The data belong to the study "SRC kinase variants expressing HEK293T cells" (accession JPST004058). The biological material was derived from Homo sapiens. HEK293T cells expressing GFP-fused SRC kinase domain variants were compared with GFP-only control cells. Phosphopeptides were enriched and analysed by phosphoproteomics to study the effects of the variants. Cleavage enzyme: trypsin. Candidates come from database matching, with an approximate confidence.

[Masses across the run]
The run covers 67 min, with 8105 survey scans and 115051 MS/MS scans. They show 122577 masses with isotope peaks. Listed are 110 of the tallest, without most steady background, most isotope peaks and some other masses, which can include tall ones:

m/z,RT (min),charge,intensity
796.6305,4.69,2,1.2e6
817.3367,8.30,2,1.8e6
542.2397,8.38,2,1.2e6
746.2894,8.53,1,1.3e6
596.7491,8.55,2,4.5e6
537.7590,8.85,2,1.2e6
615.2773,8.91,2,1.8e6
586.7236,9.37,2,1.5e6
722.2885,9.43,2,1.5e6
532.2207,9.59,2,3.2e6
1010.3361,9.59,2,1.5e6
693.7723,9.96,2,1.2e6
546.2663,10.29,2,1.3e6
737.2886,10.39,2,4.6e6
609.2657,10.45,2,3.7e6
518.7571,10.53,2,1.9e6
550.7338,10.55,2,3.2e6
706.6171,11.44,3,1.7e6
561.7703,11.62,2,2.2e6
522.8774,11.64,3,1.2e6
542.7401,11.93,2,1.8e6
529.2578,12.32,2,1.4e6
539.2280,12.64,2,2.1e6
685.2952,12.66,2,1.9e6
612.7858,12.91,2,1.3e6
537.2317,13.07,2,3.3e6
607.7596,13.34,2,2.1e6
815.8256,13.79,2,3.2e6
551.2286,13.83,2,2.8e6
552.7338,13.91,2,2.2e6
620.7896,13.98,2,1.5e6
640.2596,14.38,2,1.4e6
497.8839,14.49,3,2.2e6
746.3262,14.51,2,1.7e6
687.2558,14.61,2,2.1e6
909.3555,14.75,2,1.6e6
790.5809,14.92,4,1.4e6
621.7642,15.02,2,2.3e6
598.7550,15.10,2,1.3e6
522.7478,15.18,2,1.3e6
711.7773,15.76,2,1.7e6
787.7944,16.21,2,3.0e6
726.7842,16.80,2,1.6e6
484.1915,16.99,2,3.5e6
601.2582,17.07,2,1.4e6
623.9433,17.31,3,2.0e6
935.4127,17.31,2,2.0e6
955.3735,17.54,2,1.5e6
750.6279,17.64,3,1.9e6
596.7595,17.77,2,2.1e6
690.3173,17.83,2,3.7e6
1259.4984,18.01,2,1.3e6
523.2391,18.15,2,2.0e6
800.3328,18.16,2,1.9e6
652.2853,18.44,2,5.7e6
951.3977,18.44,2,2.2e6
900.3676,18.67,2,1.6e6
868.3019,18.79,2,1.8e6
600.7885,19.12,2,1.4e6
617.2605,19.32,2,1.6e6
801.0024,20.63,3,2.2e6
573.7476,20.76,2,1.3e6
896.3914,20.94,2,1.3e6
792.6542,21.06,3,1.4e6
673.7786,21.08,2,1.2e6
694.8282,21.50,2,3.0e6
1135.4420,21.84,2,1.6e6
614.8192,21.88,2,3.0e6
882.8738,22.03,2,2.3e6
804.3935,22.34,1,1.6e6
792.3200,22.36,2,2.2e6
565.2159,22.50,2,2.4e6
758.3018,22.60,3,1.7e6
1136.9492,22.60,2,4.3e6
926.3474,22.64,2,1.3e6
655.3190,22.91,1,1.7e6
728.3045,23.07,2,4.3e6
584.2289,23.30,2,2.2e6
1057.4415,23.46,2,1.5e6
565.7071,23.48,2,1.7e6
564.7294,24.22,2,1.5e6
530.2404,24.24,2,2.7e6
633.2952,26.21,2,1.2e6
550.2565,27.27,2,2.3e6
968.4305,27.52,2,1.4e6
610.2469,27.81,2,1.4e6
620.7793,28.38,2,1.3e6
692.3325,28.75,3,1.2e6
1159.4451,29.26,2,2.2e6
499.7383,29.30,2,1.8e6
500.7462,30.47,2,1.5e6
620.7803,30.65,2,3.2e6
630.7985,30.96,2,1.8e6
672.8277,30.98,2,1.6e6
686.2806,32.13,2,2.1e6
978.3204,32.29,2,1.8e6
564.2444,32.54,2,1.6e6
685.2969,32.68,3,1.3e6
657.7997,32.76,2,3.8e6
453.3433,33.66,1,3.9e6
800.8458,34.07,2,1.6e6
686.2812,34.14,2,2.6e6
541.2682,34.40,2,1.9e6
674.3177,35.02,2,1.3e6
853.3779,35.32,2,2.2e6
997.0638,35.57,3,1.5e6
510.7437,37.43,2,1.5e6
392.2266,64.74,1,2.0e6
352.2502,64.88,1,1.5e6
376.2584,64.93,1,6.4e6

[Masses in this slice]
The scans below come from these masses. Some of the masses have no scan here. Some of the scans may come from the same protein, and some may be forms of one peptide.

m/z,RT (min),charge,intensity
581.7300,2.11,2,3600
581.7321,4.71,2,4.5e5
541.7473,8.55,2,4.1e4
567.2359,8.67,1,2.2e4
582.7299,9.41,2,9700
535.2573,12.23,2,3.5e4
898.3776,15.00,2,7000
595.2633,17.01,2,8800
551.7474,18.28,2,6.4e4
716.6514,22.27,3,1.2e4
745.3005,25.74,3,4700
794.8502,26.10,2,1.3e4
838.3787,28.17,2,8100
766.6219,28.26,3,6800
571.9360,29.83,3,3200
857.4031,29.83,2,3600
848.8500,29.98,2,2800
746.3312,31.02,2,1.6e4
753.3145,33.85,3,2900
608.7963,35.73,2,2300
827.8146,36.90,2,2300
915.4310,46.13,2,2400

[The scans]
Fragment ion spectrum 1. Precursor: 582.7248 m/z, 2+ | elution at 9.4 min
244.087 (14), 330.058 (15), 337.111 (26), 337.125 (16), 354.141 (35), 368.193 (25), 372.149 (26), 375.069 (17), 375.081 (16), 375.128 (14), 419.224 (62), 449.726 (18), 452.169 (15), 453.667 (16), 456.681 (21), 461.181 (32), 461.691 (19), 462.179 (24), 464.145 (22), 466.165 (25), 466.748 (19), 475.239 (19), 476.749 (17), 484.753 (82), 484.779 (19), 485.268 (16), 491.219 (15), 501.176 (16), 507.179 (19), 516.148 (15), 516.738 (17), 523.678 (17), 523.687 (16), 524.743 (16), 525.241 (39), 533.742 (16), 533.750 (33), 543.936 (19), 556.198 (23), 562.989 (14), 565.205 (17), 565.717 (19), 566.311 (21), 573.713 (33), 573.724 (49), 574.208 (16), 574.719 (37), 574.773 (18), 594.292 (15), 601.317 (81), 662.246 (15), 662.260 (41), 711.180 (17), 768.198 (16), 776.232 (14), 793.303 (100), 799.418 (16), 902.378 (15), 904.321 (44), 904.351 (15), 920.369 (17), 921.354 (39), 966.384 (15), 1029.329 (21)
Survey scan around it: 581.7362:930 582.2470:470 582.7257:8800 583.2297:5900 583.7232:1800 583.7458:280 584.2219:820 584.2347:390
Possible identities:
1. ENQMY(ph)GTNK [near certain]
From: Kinesin-like protein KIF23 (KIF23, Q02241)
Peak annotations:
354.141	b3-18
372.149	b3
419.224	y4
452.169	y7-18^2
461.181	y7^2
516.148	int. Y(ph)GTN
533.742	parent-98^2
573.713	parent-18^2
574.208	parent-17^2
662.260	y5
793.303	y6
904.321	y7-17
921.354	y7

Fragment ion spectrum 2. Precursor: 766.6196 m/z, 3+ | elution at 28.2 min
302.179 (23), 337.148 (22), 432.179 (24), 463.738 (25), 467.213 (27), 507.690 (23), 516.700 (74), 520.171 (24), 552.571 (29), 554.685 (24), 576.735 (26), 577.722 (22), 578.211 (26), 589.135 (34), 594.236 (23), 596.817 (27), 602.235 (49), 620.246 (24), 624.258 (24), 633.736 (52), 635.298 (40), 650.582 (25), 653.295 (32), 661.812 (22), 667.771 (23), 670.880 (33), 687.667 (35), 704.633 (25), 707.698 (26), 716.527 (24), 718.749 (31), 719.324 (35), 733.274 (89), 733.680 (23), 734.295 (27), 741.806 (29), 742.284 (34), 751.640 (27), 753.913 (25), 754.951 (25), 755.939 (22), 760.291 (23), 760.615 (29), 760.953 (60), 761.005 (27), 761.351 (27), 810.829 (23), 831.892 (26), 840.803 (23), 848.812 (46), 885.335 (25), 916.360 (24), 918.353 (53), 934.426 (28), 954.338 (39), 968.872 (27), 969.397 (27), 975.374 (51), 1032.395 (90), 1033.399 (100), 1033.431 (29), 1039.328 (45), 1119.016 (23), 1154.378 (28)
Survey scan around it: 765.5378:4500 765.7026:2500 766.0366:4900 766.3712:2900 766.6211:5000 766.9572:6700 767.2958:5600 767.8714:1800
Possible identities:
1. HSMGPGGY(ph)GDNLGGGQMY(ph)SPR [likely]
2. HSMGPGGY(ph)GDNLGGGQMYS(ph)PR [long shot]
From: Pre-B-cell leukemia transcription factor 2 (PBX2, P40425)
Peak annotations (best match):
507.690	y9-18^2
516.700	y9^2
520.171	b10^2
602.235	y4
624.258	b7
633.736	b12^2
733.274	y5
760.615	parent-18^3
760.953	parent-17^3
848.812	b17^2
918.353	y7
975.374	y8
1032.395	y9
1033.399	y9 M+1
1039.328	b10

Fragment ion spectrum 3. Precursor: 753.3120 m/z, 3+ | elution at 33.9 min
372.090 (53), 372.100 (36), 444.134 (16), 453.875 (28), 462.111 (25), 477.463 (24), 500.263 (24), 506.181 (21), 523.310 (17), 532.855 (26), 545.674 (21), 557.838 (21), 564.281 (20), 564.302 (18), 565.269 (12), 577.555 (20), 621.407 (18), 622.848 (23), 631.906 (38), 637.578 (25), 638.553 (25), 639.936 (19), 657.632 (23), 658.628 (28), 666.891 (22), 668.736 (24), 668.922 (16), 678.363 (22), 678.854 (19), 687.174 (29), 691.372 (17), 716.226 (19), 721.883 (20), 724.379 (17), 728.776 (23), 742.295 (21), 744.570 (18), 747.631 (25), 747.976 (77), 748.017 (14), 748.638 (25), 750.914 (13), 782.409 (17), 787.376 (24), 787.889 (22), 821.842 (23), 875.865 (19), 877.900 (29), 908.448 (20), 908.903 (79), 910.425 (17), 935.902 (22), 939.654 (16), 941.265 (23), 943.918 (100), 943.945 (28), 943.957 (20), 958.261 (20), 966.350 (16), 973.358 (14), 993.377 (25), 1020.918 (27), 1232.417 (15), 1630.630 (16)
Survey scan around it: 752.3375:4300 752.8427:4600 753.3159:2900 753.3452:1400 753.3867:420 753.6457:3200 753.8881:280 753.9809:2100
Possible identities:
1. Y(ph)QAY(ph)MSNLESHSAILDQK [long shot]
2. Y(ph)QAYMSNLESHS(ph)AILDQK [long shot]
3. Y(ph)QAYMSNLES(ph)HSAILDQK [long shot]
From: Kinetochore protein NDC80 homolog (NDC80, O14777), if the peptide is right
Peak annotations (best match):
372.100	b2
564.281	y10^2
747.631	parent-17^3
943.918	y16^2

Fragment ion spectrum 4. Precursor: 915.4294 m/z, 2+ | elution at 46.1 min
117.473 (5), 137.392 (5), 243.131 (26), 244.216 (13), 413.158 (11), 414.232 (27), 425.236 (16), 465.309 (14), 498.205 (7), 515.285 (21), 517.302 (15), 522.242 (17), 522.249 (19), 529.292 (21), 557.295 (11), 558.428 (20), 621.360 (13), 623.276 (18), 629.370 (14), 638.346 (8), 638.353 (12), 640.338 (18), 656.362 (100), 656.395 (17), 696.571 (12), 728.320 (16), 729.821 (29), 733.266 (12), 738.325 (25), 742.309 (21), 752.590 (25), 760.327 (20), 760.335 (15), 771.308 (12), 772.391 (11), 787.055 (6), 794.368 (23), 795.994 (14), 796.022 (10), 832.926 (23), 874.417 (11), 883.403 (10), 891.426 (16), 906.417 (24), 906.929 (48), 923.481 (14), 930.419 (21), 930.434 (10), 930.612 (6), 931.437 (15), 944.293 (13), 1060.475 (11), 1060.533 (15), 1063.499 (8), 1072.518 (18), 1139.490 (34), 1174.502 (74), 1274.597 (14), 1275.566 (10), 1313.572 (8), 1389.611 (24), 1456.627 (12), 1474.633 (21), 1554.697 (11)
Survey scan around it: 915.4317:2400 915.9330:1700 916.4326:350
Possible identities:
1. ELLSNVDEGIY(ph)QLEK [near certain]
From: Rho guanine nucleotide exchange factor 2 (ARHGEF2, Q92974)
Peak annotations:
243.131	b2
414.232	int. LSNV
425.236	b4-18
517.302	y4
557.295	b5
638.353	b6-18
656.362	b6
742.309	y5-18
760.327	y5
794.368	y13^2
883.403	b8-17
906.417	parent-18^2
906.929	parent-17^2
930.434	y7
1174.502	y9
1313.572	b11
1456.627	y12-18
1474.633	y12
1554.697	b13

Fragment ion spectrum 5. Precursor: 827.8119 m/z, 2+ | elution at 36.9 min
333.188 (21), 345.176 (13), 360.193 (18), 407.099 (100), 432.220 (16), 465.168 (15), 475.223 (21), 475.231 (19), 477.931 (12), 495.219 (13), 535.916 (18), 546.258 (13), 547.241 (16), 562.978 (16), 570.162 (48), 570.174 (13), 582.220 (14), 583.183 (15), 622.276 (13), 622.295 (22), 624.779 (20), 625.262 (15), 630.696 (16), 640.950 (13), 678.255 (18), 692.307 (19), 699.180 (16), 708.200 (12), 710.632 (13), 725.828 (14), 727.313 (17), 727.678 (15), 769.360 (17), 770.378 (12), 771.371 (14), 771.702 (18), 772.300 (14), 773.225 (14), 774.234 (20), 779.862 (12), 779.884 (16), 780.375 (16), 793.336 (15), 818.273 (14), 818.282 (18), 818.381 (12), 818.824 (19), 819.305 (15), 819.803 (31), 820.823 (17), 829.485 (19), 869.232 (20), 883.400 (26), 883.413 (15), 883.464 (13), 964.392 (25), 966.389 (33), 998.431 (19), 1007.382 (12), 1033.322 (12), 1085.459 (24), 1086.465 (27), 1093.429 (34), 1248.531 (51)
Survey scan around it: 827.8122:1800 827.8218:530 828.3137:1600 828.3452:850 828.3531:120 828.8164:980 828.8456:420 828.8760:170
Possible identities:
1. YY(ph)YSDNFFDGQR [toss-up]
2. Y(ph)YYSDNFFDGQR [toss-up]
From: Protein salvador homolog 1 (SAV1, Q9H4B6)
Peak annotations (best match):
360.193	y3
407.099	b2
475.223	y4
570.162	b3
622.295	y5
624.779	y10^2
769.360	y6
819.305	parent-17^2
869.232	b6-17
883.400	y7
998.431	y8
1033.322	b7
1085.459	y9
1086.465	y9 M+1
1248.531	y10

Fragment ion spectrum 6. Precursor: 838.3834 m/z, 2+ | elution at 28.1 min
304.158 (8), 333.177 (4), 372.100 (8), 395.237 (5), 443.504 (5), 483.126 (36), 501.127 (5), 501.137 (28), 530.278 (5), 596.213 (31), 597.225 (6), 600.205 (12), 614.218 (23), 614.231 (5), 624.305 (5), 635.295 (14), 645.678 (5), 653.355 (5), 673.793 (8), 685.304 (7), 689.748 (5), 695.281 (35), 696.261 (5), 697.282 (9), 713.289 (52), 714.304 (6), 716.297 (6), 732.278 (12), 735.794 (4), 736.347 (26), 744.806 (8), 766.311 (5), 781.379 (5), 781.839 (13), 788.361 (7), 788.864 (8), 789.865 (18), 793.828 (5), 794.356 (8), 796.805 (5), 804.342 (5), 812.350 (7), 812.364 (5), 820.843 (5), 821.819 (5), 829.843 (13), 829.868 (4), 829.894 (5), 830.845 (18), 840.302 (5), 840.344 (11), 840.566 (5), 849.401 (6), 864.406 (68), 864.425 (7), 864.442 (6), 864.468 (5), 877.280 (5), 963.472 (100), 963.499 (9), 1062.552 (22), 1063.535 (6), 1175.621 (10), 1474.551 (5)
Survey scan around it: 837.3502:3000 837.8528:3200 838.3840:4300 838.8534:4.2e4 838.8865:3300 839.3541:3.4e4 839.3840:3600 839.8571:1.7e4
Possible identities:
1. EY(ph)QLVVQTTTEER [near certain]
From: Kinetochore protein NDC80 homolog (NDC80, O14777)
Peak annotations:
304.158	y2
483.126	b3-18
501.137	b3
596.213	b4-18
614.218	b4
635.295	y5
695.281	b5-18
696.261	b5-17
713.289	b5
736.347	y6
794.356	b6-18
812.364	b6
829.868	parent-17^2
864.406	y7
963.472	y8
1062.552	y9
1175.621	y10

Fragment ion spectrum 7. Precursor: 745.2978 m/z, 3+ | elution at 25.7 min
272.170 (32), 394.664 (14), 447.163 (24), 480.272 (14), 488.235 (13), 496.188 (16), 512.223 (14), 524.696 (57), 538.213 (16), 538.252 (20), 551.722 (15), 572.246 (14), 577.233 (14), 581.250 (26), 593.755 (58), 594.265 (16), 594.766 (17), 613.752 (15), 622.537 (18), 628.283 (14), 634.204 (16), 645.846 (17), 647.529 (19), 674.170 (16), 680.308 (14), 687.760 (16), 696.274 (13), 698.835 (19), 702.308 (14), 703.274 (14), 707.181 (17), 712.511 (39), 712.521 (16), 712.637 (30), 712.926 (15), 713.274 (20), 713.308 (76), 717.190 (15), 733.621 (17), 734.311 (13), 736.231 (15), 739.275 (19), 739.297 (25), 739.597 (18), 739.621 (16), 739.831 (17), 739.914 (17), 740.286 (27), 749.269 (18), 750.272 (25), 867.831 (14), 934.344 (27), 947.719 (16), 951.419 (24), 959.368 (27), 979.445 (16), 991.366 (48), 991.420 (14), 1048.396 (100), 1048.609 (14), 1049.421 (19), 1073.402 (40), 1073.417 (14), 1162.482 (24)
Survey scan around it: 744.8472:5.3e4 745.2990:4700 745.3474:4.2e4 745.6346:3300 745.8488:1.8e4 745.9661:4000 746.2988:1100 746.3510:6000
Possible identities:
1. HSMGPGGYGDNLGGGQM(ox)Y(ph)SPR [very likely]
From: Pre-B-cell leukemia transcription factor 2 (PBX2, P40425)
Peak annotations:
272.170	y2
496.188	y8^2
524.696	y9^2
572.246	y10-18^2
581.250	y10^2
593.755	b12^2
613.752	b13-17^2
712.637	parent-98^3
734.311	b16-18^2
739.297	parent-18^3
739.621	parent-17^3
749.269	y5
934.344	y7
959.368	b10
991.366	y8
1048.396	y9
1073.417	b11

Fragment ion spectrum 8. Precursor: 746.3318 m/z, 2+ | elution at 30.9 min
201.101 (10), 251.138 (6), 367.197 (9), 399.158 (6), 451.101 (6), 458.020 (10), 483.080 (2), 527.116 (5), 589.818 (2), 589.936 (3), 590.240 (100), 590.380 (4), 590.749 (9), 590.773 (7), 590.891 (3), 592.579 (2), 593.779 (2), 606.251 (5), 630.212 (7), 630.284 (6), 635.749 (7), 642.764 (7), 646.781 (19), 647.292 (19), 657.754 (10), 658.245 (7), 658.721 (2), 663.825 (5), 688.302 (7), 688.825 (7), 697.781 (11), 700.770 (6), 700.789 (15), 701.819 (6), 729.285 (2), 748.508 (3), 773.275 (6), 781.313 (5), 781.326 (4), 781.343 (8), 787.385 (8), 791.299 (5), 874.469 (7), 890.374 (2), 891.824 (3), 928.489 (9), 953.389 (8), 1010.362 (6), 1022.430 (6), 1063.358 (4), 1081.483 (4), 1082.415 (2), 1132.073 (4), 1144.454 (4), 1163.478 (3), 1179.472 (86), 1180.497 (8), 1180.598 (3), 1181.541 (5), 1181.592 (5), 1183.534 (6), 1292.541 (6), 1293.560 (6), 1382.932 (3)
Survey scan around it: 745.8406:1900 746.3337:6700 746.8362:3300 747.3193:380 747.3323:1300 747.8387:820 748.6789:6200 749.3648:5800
Possible identities:
1. AQIPEGDYLSY(ph)R [toss-up]
2. AQIPEGDY(ph)LSYR [toss-up]
From: Erbin (ERBIN, Q96RT1)
Peak annotations (best match):
590.240	y9^2
646.781	y10^2
781.326	y5
1082.415	y8
1179.472	y9
1292.541	y10

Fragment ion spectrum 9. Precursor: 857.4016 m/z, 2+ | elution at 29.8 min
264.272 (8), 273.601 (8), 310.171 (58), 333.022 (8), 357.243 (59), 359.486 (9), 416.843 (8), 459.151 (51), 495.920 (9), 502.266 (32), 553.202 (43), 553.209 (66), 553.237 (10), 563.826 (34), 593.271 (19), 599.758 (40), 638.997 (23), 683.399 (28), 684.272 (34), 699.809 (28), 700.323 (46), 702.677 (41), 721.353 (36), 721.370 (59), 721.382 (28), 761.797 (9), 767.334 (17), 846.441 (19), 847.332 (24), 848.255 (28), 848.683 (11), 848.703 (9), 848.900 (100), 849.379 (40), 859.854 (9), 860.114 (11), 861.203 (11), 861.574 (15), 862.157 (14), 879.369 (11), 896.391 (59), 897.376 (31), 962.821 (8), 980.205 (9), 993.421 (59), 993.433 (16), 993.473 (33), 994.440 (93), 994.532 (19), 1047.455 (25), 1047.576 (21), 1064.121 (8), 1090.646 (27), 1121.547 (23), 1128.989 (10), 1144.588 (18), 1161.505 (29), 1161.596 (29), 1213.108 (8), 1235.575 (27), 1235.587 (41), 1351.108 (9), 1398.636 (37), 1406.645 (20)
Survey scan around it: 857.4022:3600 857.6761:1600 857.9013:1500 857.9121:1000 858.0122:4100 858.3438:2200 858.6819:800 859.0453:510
Possible identities:
1. AMIYNKPETIYY(ph)K [toss-up]
2. AMIYNKPETIY(ph)YK [toss-up]
From: Bromodomain-containing protein 7 (BRD7, Q9NPI1)
Peak annotations (best match):
553.209	y3
593.271	b5
699.809	y10^2
721.370	b6
767.334	y5
847.332	int. PETIYY(ph)
848.900	parent-17^2
879.369	y6-17
896.391	y6
993.433	y7
1121.547	y8
1144.588	b10-17
1161.596	b10
1235.575	y9
1398.636	y10

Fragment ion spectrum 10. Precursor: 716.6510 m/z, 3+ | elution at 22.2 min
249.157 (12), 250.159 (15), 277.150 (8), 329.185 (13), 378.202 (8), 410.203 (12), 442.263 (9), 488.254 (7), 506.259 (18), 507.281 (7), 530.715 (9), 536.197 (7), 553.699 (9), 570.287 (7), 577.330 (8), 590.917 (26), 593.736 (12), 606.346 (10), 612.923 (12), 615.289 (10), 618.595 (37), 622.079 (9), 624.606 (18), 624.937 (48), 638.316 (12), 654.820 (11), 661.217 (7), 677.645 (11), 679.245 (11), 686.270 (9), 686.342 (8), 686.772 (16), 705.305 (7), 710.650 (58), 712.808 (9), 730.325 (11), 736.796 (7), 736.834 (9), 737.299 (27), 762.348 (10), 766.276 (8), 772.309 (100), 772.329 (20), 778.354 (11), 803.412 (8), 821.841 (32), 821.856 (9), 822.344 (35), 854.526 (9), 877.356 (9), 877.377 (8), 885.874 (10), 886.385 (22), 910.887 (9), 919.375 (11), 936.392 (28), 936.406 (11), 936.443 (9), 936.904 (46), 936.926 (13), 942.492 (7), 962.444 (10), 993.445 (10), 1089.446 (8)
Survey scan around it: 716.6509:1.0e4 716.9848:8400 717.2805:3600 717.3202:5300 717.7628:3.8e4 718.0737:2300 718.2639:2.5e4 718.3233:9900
Possible identities:
1. YLTQVATGQPHEGSSY(ph)SSR [near certain]
From: Mediator of RNA polymerase II transcription subunit 11 (MED11, Q9P086)
Peak annotations:
249.157	a2
277.150	b2
329.185	int. TQV
378.202	b3
442.263	int. LTQV
488.254	b4-18
506.259	b4
536.197	y9-18^2
590.917	y16^3
593.736	y10^2
624.606	y17^3
654.820	b12-17^2
679.245	y5
686.270	y12^2
710.650	parent-18^3
736.796	y13^2
766.276	y6
772.309	y14^2
821.841	y15^2
822.344	y15^2 M+1
877.356	y16-17^2
885.874	y16^2
936.406	y17^2

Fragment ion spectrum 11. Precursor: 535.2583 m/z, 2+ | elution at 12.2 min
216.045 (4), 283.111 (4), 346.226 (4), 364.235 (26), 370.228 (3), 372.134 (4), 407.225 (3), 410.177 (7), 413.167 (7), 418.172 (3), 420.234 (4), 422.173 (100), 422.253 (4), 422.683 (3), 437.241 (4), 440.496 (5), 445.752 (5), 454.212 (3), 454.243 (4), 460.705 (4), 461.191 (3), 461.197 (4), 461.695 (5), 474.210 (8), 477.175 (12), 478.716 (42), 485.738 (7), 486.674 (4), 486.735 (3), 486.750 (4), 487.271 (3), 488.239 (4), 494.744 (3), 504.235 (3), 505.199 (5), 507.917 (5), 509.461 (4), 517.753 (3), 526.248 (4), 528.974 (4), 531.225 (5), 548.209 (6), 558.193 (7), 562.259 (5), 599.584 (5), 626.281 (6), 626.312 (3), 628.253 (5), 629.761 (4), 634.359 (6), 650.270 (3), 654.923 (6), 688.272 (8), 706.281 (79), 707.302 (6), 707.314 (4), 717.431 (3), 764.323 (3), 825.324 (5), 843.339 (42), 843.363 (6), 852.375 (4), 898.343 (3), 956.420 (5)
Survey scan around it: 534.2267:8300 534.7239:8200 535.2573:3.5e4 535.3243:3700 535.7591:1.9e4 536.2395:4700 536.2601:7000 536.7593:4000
Possible identities:
1. IIHGTASY(ph)K [near certain]
From: Ensconsin (MAP7, Q14244)
Peak annotations:
346.226	b3-18
364.235	b3
372.134	y2-18
413.167	y7-18^2
422.173	y7^2
477.175	y3
478.716	y8^2
526.248	parent-18^2
548.209	y4
688.272	y6-18
706.281	y6
825.324	y7-18
843.339	y7
956.420	y8

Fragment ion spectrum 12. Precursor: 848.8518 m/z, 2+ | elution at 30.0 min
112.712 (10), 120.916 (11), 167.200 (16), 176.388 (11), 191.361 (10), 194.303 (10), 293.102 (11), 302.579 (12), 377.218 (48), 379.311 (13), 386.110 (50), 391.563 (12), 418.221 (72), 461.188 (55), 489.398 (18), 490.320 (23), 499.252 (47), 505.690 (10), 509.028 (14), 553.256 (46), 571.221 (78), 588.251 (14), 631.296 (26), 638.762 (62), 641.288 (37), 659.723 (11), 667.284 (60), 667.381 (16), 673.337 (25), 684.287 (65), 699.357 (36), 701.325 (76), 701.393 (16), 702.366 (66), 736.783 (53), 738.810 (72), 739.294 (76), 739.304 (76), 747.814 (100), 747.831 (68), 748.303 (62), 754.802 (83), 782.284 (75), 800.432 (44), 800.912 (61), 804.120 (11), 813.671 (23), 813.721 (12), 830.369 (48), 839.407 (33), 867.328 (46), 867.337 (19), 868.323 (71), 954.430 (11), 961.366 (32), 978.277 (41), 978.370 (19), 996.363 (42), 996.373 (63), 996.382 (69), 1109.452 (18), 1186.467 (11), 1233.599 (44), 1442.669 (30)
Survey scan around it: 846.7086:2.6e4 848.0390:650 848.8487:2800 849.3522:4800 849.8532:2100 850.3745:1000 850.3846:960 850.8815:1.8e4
Possible identities:
1. AMQEQLENY(ph)DFTK [likely]
2. AMQEQLENYDFT(ph)K [long shot]
From: EH domain-containing protein 4 (EHD4, Q9H223)
Peak annotations (best match):
377.218	y3-18
499.252	int. QEQL
571.221	b5-17
588.251	b5
673.337	a6
701.325	b6
738.810	y11-18^2
739.294	y11-17^2
747.814	y11^2
830.369	b7
867.328	y6
978.370	y7-18
996.373	y7
1109.452	y8

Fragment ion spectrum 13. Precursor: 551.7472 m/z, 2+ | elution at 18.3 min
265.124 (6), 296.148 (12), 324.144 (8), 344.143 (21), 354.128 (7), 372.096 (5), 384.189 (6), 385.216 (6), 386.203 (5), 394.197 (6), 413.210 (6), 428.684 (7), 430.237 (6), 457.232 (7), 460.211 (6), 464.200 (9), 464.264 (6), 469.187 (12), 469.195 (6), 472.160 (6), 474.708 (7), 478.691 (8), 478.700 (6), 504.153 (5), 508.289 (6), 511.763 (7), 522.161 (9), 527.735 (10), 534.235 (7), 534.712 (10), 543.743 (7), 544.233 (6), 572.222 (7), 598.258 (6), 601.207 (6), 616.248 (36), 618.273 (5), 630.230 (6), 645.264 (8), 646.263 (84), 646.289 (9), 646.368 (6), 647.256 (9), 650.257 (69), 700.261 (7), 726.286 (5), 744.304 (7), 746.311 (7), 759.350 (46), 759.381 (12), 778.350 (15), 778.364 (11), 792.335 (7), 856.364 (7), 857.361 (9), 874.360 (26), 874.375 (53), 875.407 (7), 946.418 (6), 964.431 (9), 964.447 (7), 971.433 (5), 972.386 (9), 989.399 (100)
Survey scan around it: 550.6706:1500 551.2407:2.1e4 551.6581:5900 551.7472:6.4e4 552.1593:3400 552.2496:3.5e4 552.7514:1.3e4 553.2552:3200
Possible identities:
1. LDDLY(ph)QQK [near certain]
From: Kinetochore protein NDC80 homolog (NDC80, O14777)
Peak annotations:
344.143	b3
372.096	int. Y(ph)Q
386.203	y3-17
428.684	y6-18^2
457.232	b4
646.263	y4
700.261	b5
759.350	y5
856.364	y6-18
874.375	y6
972.386	y7-17
989.399	y7

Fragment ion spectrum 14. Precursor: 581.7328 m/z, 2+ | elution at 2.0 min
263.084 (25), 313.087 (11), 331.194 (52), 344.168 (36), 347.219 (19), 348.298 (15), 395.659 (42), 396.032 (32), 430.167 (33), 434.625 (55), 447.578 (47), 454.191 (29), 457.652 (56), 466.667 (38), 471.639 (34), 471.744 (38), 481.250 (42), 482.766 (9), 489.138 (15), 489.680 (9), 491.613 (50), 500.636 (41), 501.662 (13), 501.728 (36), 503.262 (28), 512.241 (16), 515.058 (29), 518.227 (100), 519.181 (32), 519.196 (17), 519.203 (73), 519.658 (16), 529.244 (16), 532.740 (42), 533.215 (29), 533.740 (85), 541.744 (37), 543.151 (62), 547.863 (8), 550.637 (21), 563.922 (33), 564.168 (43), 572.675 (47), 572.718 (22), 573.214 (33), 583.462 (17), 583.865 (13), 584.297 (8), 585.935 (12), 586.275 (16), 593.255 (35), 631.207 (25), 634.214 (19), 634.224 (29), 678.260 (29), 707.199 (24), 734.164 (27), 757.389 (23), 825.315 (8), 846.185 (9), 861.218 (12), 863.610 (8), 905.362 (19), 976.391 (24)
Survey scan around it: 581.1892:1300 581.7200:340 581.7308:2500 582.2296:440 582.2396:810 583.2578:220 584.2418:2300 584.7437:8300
Possible identities:
1. GEADRDTY(ph)R [very likely]
From: Small ribosomal subunit protein eS10 (RPS10, P46783)
Peak annotations:
395.659	y5^2
519.196	y3
529.244	b5
532.740	parent-98^2
572.718	parent-18^2
573.214	parent-17^2
634.224	y4
905.362	y6
976.391	y7

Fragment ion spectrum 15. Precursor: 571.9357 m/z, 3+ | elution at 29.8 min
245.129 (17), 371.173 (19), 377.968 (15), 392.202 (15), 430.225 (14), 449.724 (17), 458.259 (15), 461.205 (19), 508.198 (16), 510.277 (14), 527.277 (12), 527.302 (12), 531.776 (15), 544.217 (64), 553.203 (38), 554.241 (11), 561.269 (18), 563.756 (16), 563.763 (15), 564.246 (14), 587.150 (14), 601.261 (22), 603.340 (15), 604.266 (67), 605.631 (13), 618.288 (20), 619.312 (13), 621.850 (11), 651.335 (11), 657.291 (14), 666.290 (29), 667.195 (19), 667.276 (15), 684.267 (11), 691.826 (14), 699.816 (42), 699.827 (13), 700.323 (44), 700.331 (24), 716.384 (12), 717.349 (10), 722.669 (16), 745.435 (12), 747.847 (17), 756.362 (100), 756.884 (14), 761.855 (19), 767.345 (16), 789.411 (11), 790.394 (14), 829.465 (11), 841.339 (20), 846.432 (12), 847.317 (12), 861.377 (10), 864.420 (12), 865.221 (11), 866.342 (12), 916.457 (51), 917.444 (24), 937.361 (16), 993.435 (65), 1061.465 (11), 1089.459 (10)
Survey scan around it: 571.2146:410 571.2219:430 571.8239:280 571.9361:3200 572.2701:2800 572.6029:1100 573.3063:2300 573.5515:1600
Possible identities:
1. AMIYNKPETIYY(ph)K [toss-up]
2. AMIYNKPETIY(ph)YK [toss-up]
From: Bromodomain-containing protein 7 (BRD7, Q9NPI1)
Peak annotations (best match):
553.203	y3
561.269	y8^2
618.288	y9^2
666.290	y4
699.816	y10^2
700.323	y10^2 M+1
747.847	y11-17^2
756.362	y11^2
767.345	y5
993.435	y7

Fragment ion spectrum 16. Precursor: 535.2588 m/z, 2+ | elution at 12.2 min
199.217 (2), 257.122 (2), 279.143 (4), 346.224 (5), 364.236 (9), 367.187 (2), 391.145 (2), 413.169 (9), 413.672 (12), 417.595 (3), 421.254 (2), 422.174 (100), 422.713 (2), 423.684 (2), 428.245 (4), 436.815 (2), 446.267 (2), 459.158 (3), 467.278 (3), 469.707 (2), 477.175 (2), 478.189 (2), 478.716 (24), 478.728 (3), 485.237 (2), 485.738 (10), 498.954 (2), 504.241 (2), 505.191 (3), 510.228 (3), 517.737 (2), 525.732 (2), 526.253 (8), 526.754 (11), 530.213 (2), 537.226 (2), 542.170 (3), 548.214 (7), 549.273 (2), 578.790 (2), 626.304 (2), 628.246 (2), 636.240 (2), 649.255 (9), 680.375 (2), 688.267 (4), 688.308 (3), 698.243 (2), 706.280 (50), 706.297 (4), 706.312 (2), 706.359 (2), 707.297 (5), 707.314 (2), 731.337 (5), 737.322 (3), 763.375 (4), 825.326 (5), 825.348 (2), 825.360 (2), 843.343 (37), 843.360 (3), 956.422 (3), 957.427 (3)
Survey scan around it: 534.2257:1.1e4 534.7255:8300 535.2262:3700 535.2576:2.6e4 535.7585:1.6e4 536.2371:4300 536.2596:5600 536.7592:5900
Same precursor as scan 11 and at about the same time. Recurring here: scan 11's b3, y3, y4, y6, y7, y7^2, y8 and y8^2.
Possible identities:
1. IIHGTASY(ph)K [near certain]
From: Ensconsin (MAP7, Q14244)
Peak annotations:
346.224	b3-18
364.236	b3
413.169	y7-18^2
421.254	b4
422.174	y7^2
459.158	y3-18
469.707	y8-18^2
477.175	y3
478.716	y8^2
526.253	parent-18^2
548.214	y4
649.255	y5
680.375	b7
688.267	y6-18
706.280	y6
825.326	y7-18
843.343	y7
956.422	y8
957.427	y8 M+1

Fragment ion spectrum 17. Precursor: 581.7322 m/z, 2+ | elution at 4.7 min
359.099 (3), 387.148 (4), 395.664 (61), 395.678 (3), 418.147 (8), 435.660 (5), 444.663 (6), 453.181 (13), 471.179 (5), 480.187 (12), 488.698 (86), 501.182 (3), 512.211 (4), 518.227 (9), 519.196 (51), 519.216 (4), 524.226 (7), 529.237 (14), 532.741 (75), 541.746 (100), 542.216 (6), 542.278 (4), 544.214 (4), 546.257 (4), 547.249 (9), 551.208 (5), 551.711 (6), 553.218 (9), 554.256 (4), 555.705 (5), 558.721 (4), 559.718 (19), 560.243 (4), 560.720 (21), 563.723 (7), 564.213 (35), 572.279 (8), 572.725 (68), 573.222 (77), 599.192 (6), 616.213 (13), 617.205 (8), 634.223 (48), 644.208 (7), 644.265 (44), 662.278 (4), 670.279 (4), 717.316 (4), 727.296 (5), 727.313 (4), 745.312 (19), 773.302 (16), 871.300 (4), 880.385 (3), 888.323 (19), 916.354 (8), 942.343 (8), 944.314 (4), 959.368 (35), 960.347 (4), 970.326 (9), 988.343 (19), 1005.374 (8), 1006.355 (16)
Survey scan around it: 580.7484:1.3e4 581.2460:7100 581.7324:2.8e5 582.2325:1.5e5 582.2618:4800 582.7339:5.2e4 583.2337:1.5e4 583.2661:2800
Same precursor as scan 14, but 3 min later. Recurring here: that scan's b5, y3, y4 and y5^2.
Possible identities:
1. GEADRDTY(ph)R [near certain]
From: Small ribosomal subunit protein eS10 (RPS10, P46783)
Peak annotations:
387.148	y5-17^2
395.664	y5^2
418.147	y2
444.663	y6-17^2
453.181	y6^2
480.187	y7-17^2
488.698	y7^2
501.182	y3-18
512.211	b5-17
519.196	y3
529.237	b5
532.741	parent-98^2
544.214	y8-18^2
553.218	y8^2
572.725	parent-18^2
573.222	parent-17^2
616.213	y4-18
634.223	y4
644.265	b6
717.316	a7
727.296	b7-18
745.312	b7
773.302	y5-17
888.323	y6-17
959.368	y7-17
960.347	a8
970.326	b8-18
988.343	b8

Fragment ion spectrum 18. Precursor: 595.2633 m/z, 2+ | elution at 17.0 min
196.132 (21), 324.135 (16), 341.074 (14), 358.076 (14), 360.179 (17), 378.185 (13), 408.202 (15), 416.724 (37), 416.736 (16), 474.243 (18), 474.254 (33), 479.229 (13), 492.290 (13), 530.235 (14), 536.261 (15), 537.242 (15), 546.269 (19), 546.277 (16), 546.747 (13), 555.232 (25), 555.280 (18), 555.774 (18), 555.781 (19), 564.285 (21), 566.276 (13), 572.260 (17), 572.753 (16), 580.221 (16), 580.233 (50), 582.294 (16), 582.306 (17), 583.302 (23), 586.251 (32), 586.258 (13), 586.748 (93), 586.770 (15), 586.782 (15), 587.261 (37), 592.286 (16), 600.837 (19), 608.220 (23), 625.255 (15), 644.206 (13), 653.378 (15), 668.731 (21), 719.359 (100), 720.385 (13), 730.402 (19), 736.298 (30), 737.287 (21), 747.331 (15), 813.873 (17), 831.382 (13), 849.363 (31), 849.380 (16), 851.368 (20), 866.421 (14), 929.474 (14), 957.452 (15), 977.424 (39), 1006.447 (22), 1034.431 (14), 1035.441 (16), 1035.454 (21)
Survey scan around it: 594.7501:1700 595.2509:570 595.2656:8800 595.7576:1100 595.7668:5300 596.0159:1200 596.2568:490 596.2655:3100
Possible identities:
1. Y(ph)NLHQIQGH [near certain]
From: RNA/RNP complex-1-interacting phosphatase (DUSP11, O75319)
Peak annotations:
324.135	y3-17
358.076	b2
360.179	y6^2
408.202	y7-17^2
416.724	y7^2
492.290	int. LHQI
546.269	parent-98^2
580.221	a4
582.294	y5
586.258	parent-18^2
586.748	parent-17^2
608.220	b4
719.359	y6
849.363	b6
929.474	y8-17
977.424	b7
1006.447	a8
1034.431	b8
1035.441	b8 M+1

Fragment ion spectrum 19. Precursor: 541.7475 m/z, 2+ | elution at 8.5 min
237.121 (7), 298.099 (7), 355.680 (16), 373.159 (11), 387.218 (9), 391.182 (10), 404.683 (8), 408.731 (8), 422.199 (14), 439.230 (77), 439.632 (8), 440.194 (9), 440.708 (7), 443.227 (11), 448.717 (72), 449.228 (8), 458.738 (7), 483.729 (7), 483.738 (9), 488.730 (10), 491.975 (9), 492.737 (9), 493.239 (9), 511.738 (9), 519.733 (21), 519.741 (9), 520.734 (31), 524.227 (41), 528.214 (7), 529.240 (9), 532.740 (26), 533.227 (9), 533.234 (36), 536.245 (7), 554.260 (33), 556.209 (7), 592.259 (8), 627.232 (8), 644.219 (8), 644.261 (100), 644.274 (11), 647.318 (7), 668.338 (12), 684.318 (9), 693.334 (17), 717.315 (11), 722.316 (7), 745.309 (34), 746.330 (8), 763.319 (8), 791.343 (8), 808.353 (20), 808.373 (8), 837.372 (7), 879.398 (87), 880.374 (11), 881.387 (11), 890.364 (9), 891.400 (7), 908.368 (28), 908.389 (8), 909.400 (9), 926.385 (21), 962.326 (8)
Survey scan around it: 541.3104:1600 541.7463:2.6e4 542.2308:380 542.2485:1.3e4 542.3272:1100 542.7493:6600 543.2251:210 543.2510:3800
Against scan 17, this peptide measures about 79.97 Da lighter. Shared peaks include scan 17's b5, b6 and b7. Shifted by that mass, divided by the ion's charge: scan 17's b8 to 908.368, y3 to 439.230, y4 to 554.260, y5^2 to 355.680, y7^2 to 448.717.
Possible identities:
1. GEADRDTYR [near certain]
From: Small ribosomal subunit protein eS10 (RPS10, P46783)
Peak annotations:
355.680	y5^2
373.159	b7^2
404.683	y6-17^2
422.199	y3-17
439.230	y3
440.194	y7-17^2
448.717	y7^2
529.240	b5
532.740	parent-18^2
533.234	parent-17^2
536.245	y4-18
554.260	y4
627.232	b6-17
644.261	b6
693.334	y5-17
717.315	a7
745.309	b7
808.353	y6-17
879.398	y7-17
880.374	a8
890.364	b8-18
908.368	b8

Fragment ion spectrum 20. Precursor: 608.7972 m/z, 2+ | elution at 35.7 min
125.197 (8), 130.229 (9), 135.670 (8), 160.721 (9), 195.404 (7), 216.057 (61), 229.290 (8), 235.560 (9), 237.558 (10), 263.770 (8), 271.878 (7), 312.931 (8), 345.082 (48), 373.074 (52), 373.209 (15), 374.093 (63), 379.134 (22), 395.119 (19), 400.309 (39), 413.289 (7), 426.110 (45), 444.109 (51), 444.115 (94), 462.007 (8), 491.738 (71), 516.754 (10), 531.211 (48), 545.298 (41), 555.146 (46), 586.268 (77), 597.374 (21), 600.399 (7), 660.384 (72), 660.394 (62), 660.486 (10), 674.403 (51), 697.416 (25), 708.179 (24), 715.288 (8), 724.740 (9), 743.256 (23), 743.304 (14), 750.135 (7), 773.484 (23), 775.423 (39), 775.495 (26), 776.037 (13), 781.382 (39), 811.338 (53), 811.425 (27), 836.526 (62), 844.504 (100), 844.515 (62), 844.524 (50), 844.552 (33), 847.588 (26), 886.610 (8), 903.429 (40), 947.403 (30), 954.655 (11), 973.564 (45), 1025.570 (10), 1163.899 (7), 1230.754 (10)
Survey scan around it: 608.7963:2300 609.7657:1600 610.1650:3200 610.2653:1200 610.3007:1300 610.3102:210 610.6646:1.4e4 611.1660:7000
Possible identities:
1. Y(ph)EALGEIITK [near certain]
From: Cotranscriptional regulator ARB2A (ARB2A, Q8WUF8)
Peak annotations:
345.082	a2
373.074	b2
426.110	b3-18
444.115	b3
660.394	y6
743.256	b6
773.484	y7
844.515	y8
973.564	y9

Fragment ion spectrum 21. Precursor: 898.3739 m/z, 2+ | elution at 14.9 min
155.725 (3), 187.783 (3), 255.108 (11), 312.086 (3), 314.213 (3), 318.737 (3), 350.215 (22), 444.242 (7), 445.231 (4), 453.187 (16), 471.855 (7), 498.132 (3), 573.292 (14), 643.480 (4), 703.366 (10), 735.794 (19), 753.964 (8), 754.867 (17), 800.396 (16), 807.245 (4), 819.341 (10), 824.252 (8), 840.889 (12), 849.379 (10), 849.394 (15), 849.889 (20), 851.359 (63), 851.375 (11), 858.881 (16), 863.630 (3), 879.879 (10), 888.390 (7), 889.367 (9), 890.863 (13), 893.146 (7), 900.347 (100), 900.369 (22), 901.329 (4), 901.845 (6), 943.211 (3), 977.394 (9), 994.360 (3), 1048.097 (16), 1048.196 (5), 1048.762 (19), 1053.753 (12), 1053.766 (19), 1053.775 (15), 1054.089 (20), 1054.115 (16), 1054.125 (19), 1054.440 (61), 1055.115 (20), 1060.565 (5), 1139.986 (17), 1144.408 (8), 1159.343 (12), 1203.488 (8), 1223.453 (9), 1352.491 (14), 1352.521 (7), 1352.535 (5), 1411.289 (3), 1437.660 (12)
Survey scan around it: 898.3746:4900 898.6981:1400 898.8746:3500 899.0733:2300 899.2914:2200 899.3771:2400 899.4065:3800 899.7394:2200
Possible identities:
1. IHVQSSS(ph)DSSDEPAEK [toss-up]
2. IHVQS(ph)SSDSSDEPAEK [long shot]
3. IHVQSS(ph)SDSSDEPAEK [long shot]
From: Cotranscriptional regulator ARB2A (ARB2A, Q8WUF8)
Peak annotations (best match):
350.215	b3
444.242	y4
573.292	y5
819.341	b7
849.379	parent-98^2
849.889	parent-98^2 M+1
889.367	parent-18^2
977.394	y9
1144.408	y10
1223.453	b11
1352.491	b12

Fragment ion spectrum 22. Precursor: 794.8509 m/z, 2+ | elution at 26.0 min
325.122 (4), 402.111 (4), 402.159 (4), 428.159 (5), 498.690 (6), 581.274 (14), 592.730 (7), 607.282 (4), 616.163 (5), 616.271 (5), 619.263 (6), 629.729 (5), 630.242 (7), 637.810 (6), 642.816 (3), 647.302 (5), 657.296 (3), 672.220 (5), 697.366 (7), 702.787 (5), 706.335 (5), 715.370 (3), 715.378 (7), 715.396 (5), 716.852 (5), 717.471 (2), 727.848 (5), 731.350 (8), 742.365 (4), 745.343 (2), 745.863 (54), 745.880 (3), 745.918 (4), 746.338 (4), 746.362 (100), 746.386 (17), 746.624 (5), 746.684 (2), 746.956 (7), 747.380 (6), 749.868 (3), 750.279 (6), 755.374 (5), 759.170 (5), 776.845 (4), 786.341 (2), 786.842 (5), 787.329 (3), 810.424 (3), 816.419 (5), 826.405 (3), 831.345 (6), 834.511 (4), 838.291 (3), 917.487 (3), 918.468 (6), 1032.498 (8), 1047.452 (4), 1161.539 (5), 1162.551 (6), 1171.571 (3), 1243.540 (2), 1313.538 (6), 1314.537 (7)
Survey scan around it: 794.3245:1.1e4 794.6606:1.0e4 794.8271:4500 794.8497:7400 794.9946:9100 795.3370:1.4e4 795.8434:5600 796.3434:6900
Possible identities:
1. S(ph)FLEDTTPARDEK [near certain]
From: Rab-like protein 6 (RABL6, Q3YEC7)
Peak annotations:
428.159	b3
581.274	y10^2
637.810	y11^2
672.220	b5
697.366	y6-18
715.370	y6
745.863	parent-98^2
786.341	parent-17^2
816.419	y7
1032.498	y9
1161.539	y10
1162.551	y10 M+1
1313.538	b11
1314.537	b11 M+1

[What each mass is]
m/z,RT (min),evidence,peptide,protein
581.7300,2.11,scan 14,GEADRDTY(ph)R,RPS10
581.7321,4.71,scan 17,GEADRDTY(ph)R,RPS10
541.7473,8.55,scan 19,GEADRDTYR,RPS10
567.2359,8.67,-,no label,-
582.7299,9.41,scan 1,ENQMY(ph)GTNK,KIF23
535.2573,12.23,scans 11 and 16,IIHGTASY(ph)K,MAP7
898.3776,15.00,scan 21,IHVQSSS(ph)DSSDEPAEK (site uncertain),ARB2A
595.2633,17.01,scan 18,Y(ph)NLHQIQGH,DUSP11
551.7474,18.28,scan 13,LDDLY(ph)QQK,NDC80
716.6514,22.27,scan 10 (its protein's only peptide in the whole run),YLTQVATGQPHEGSSY(ph)SSR,MED11 (rests on one peptide)
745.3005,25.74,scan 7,HSMGPGGYGDNLGGGQM(ox)Y(ph)SPR,PBX2
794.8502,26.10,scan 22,S(ph)FLEDTTPARDEK,RABL6
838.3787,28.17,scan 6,EY(ph)QLVVQTTTEER,NDC80
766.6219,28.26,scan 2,HSMGPGGY(ph)GDNLGGGQMY(ph)SPR (site uncertain),PBX2
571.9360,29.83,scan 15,AMIYNKPETIYY(ph)K (site uncertain),BRD7
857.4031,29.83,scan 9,AMIYNKPETIYY(ph)K (site uncertain),BRD7
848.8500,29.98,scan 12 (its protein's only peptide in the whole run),AMQEQLENY(ph)DFTK (site uncertain),EHD4 (rests on one peptide)
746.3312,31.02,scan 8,AQIPEGDYLSY(ph)R (site uncertain),ERBIN
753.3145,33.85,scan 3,Y(ph)QAY(ph)MSNLESHSAILDQK (only a guess),"NDC80, if the peptide is right"
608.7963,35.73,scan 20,Y(ph)EALGEIITK,ARB2A
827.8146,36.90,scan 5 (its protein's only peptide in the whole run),YY(ph)YSDNFFDGQR (site uncertain),SAV1 (rests on one peptide)
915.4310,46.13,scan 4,ELLSNVDEGIY(ph)QLEK,ARHGEF2

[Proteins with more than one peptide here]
- Scans 6 and 13: 2 peptides of Kinetochore protein NDC80 homolog (NDC80, O14777). These scans cover residues 510-517 and 563-575 of its 642 residues. Scan 3 may belong here too.
- Scans 20 and 21: 2 peptides of Cotranscriptional regulator ARB2A (ARB2A, Q8WUF8). These scans cover residues 98-107 and 211-226 of its 416 residues.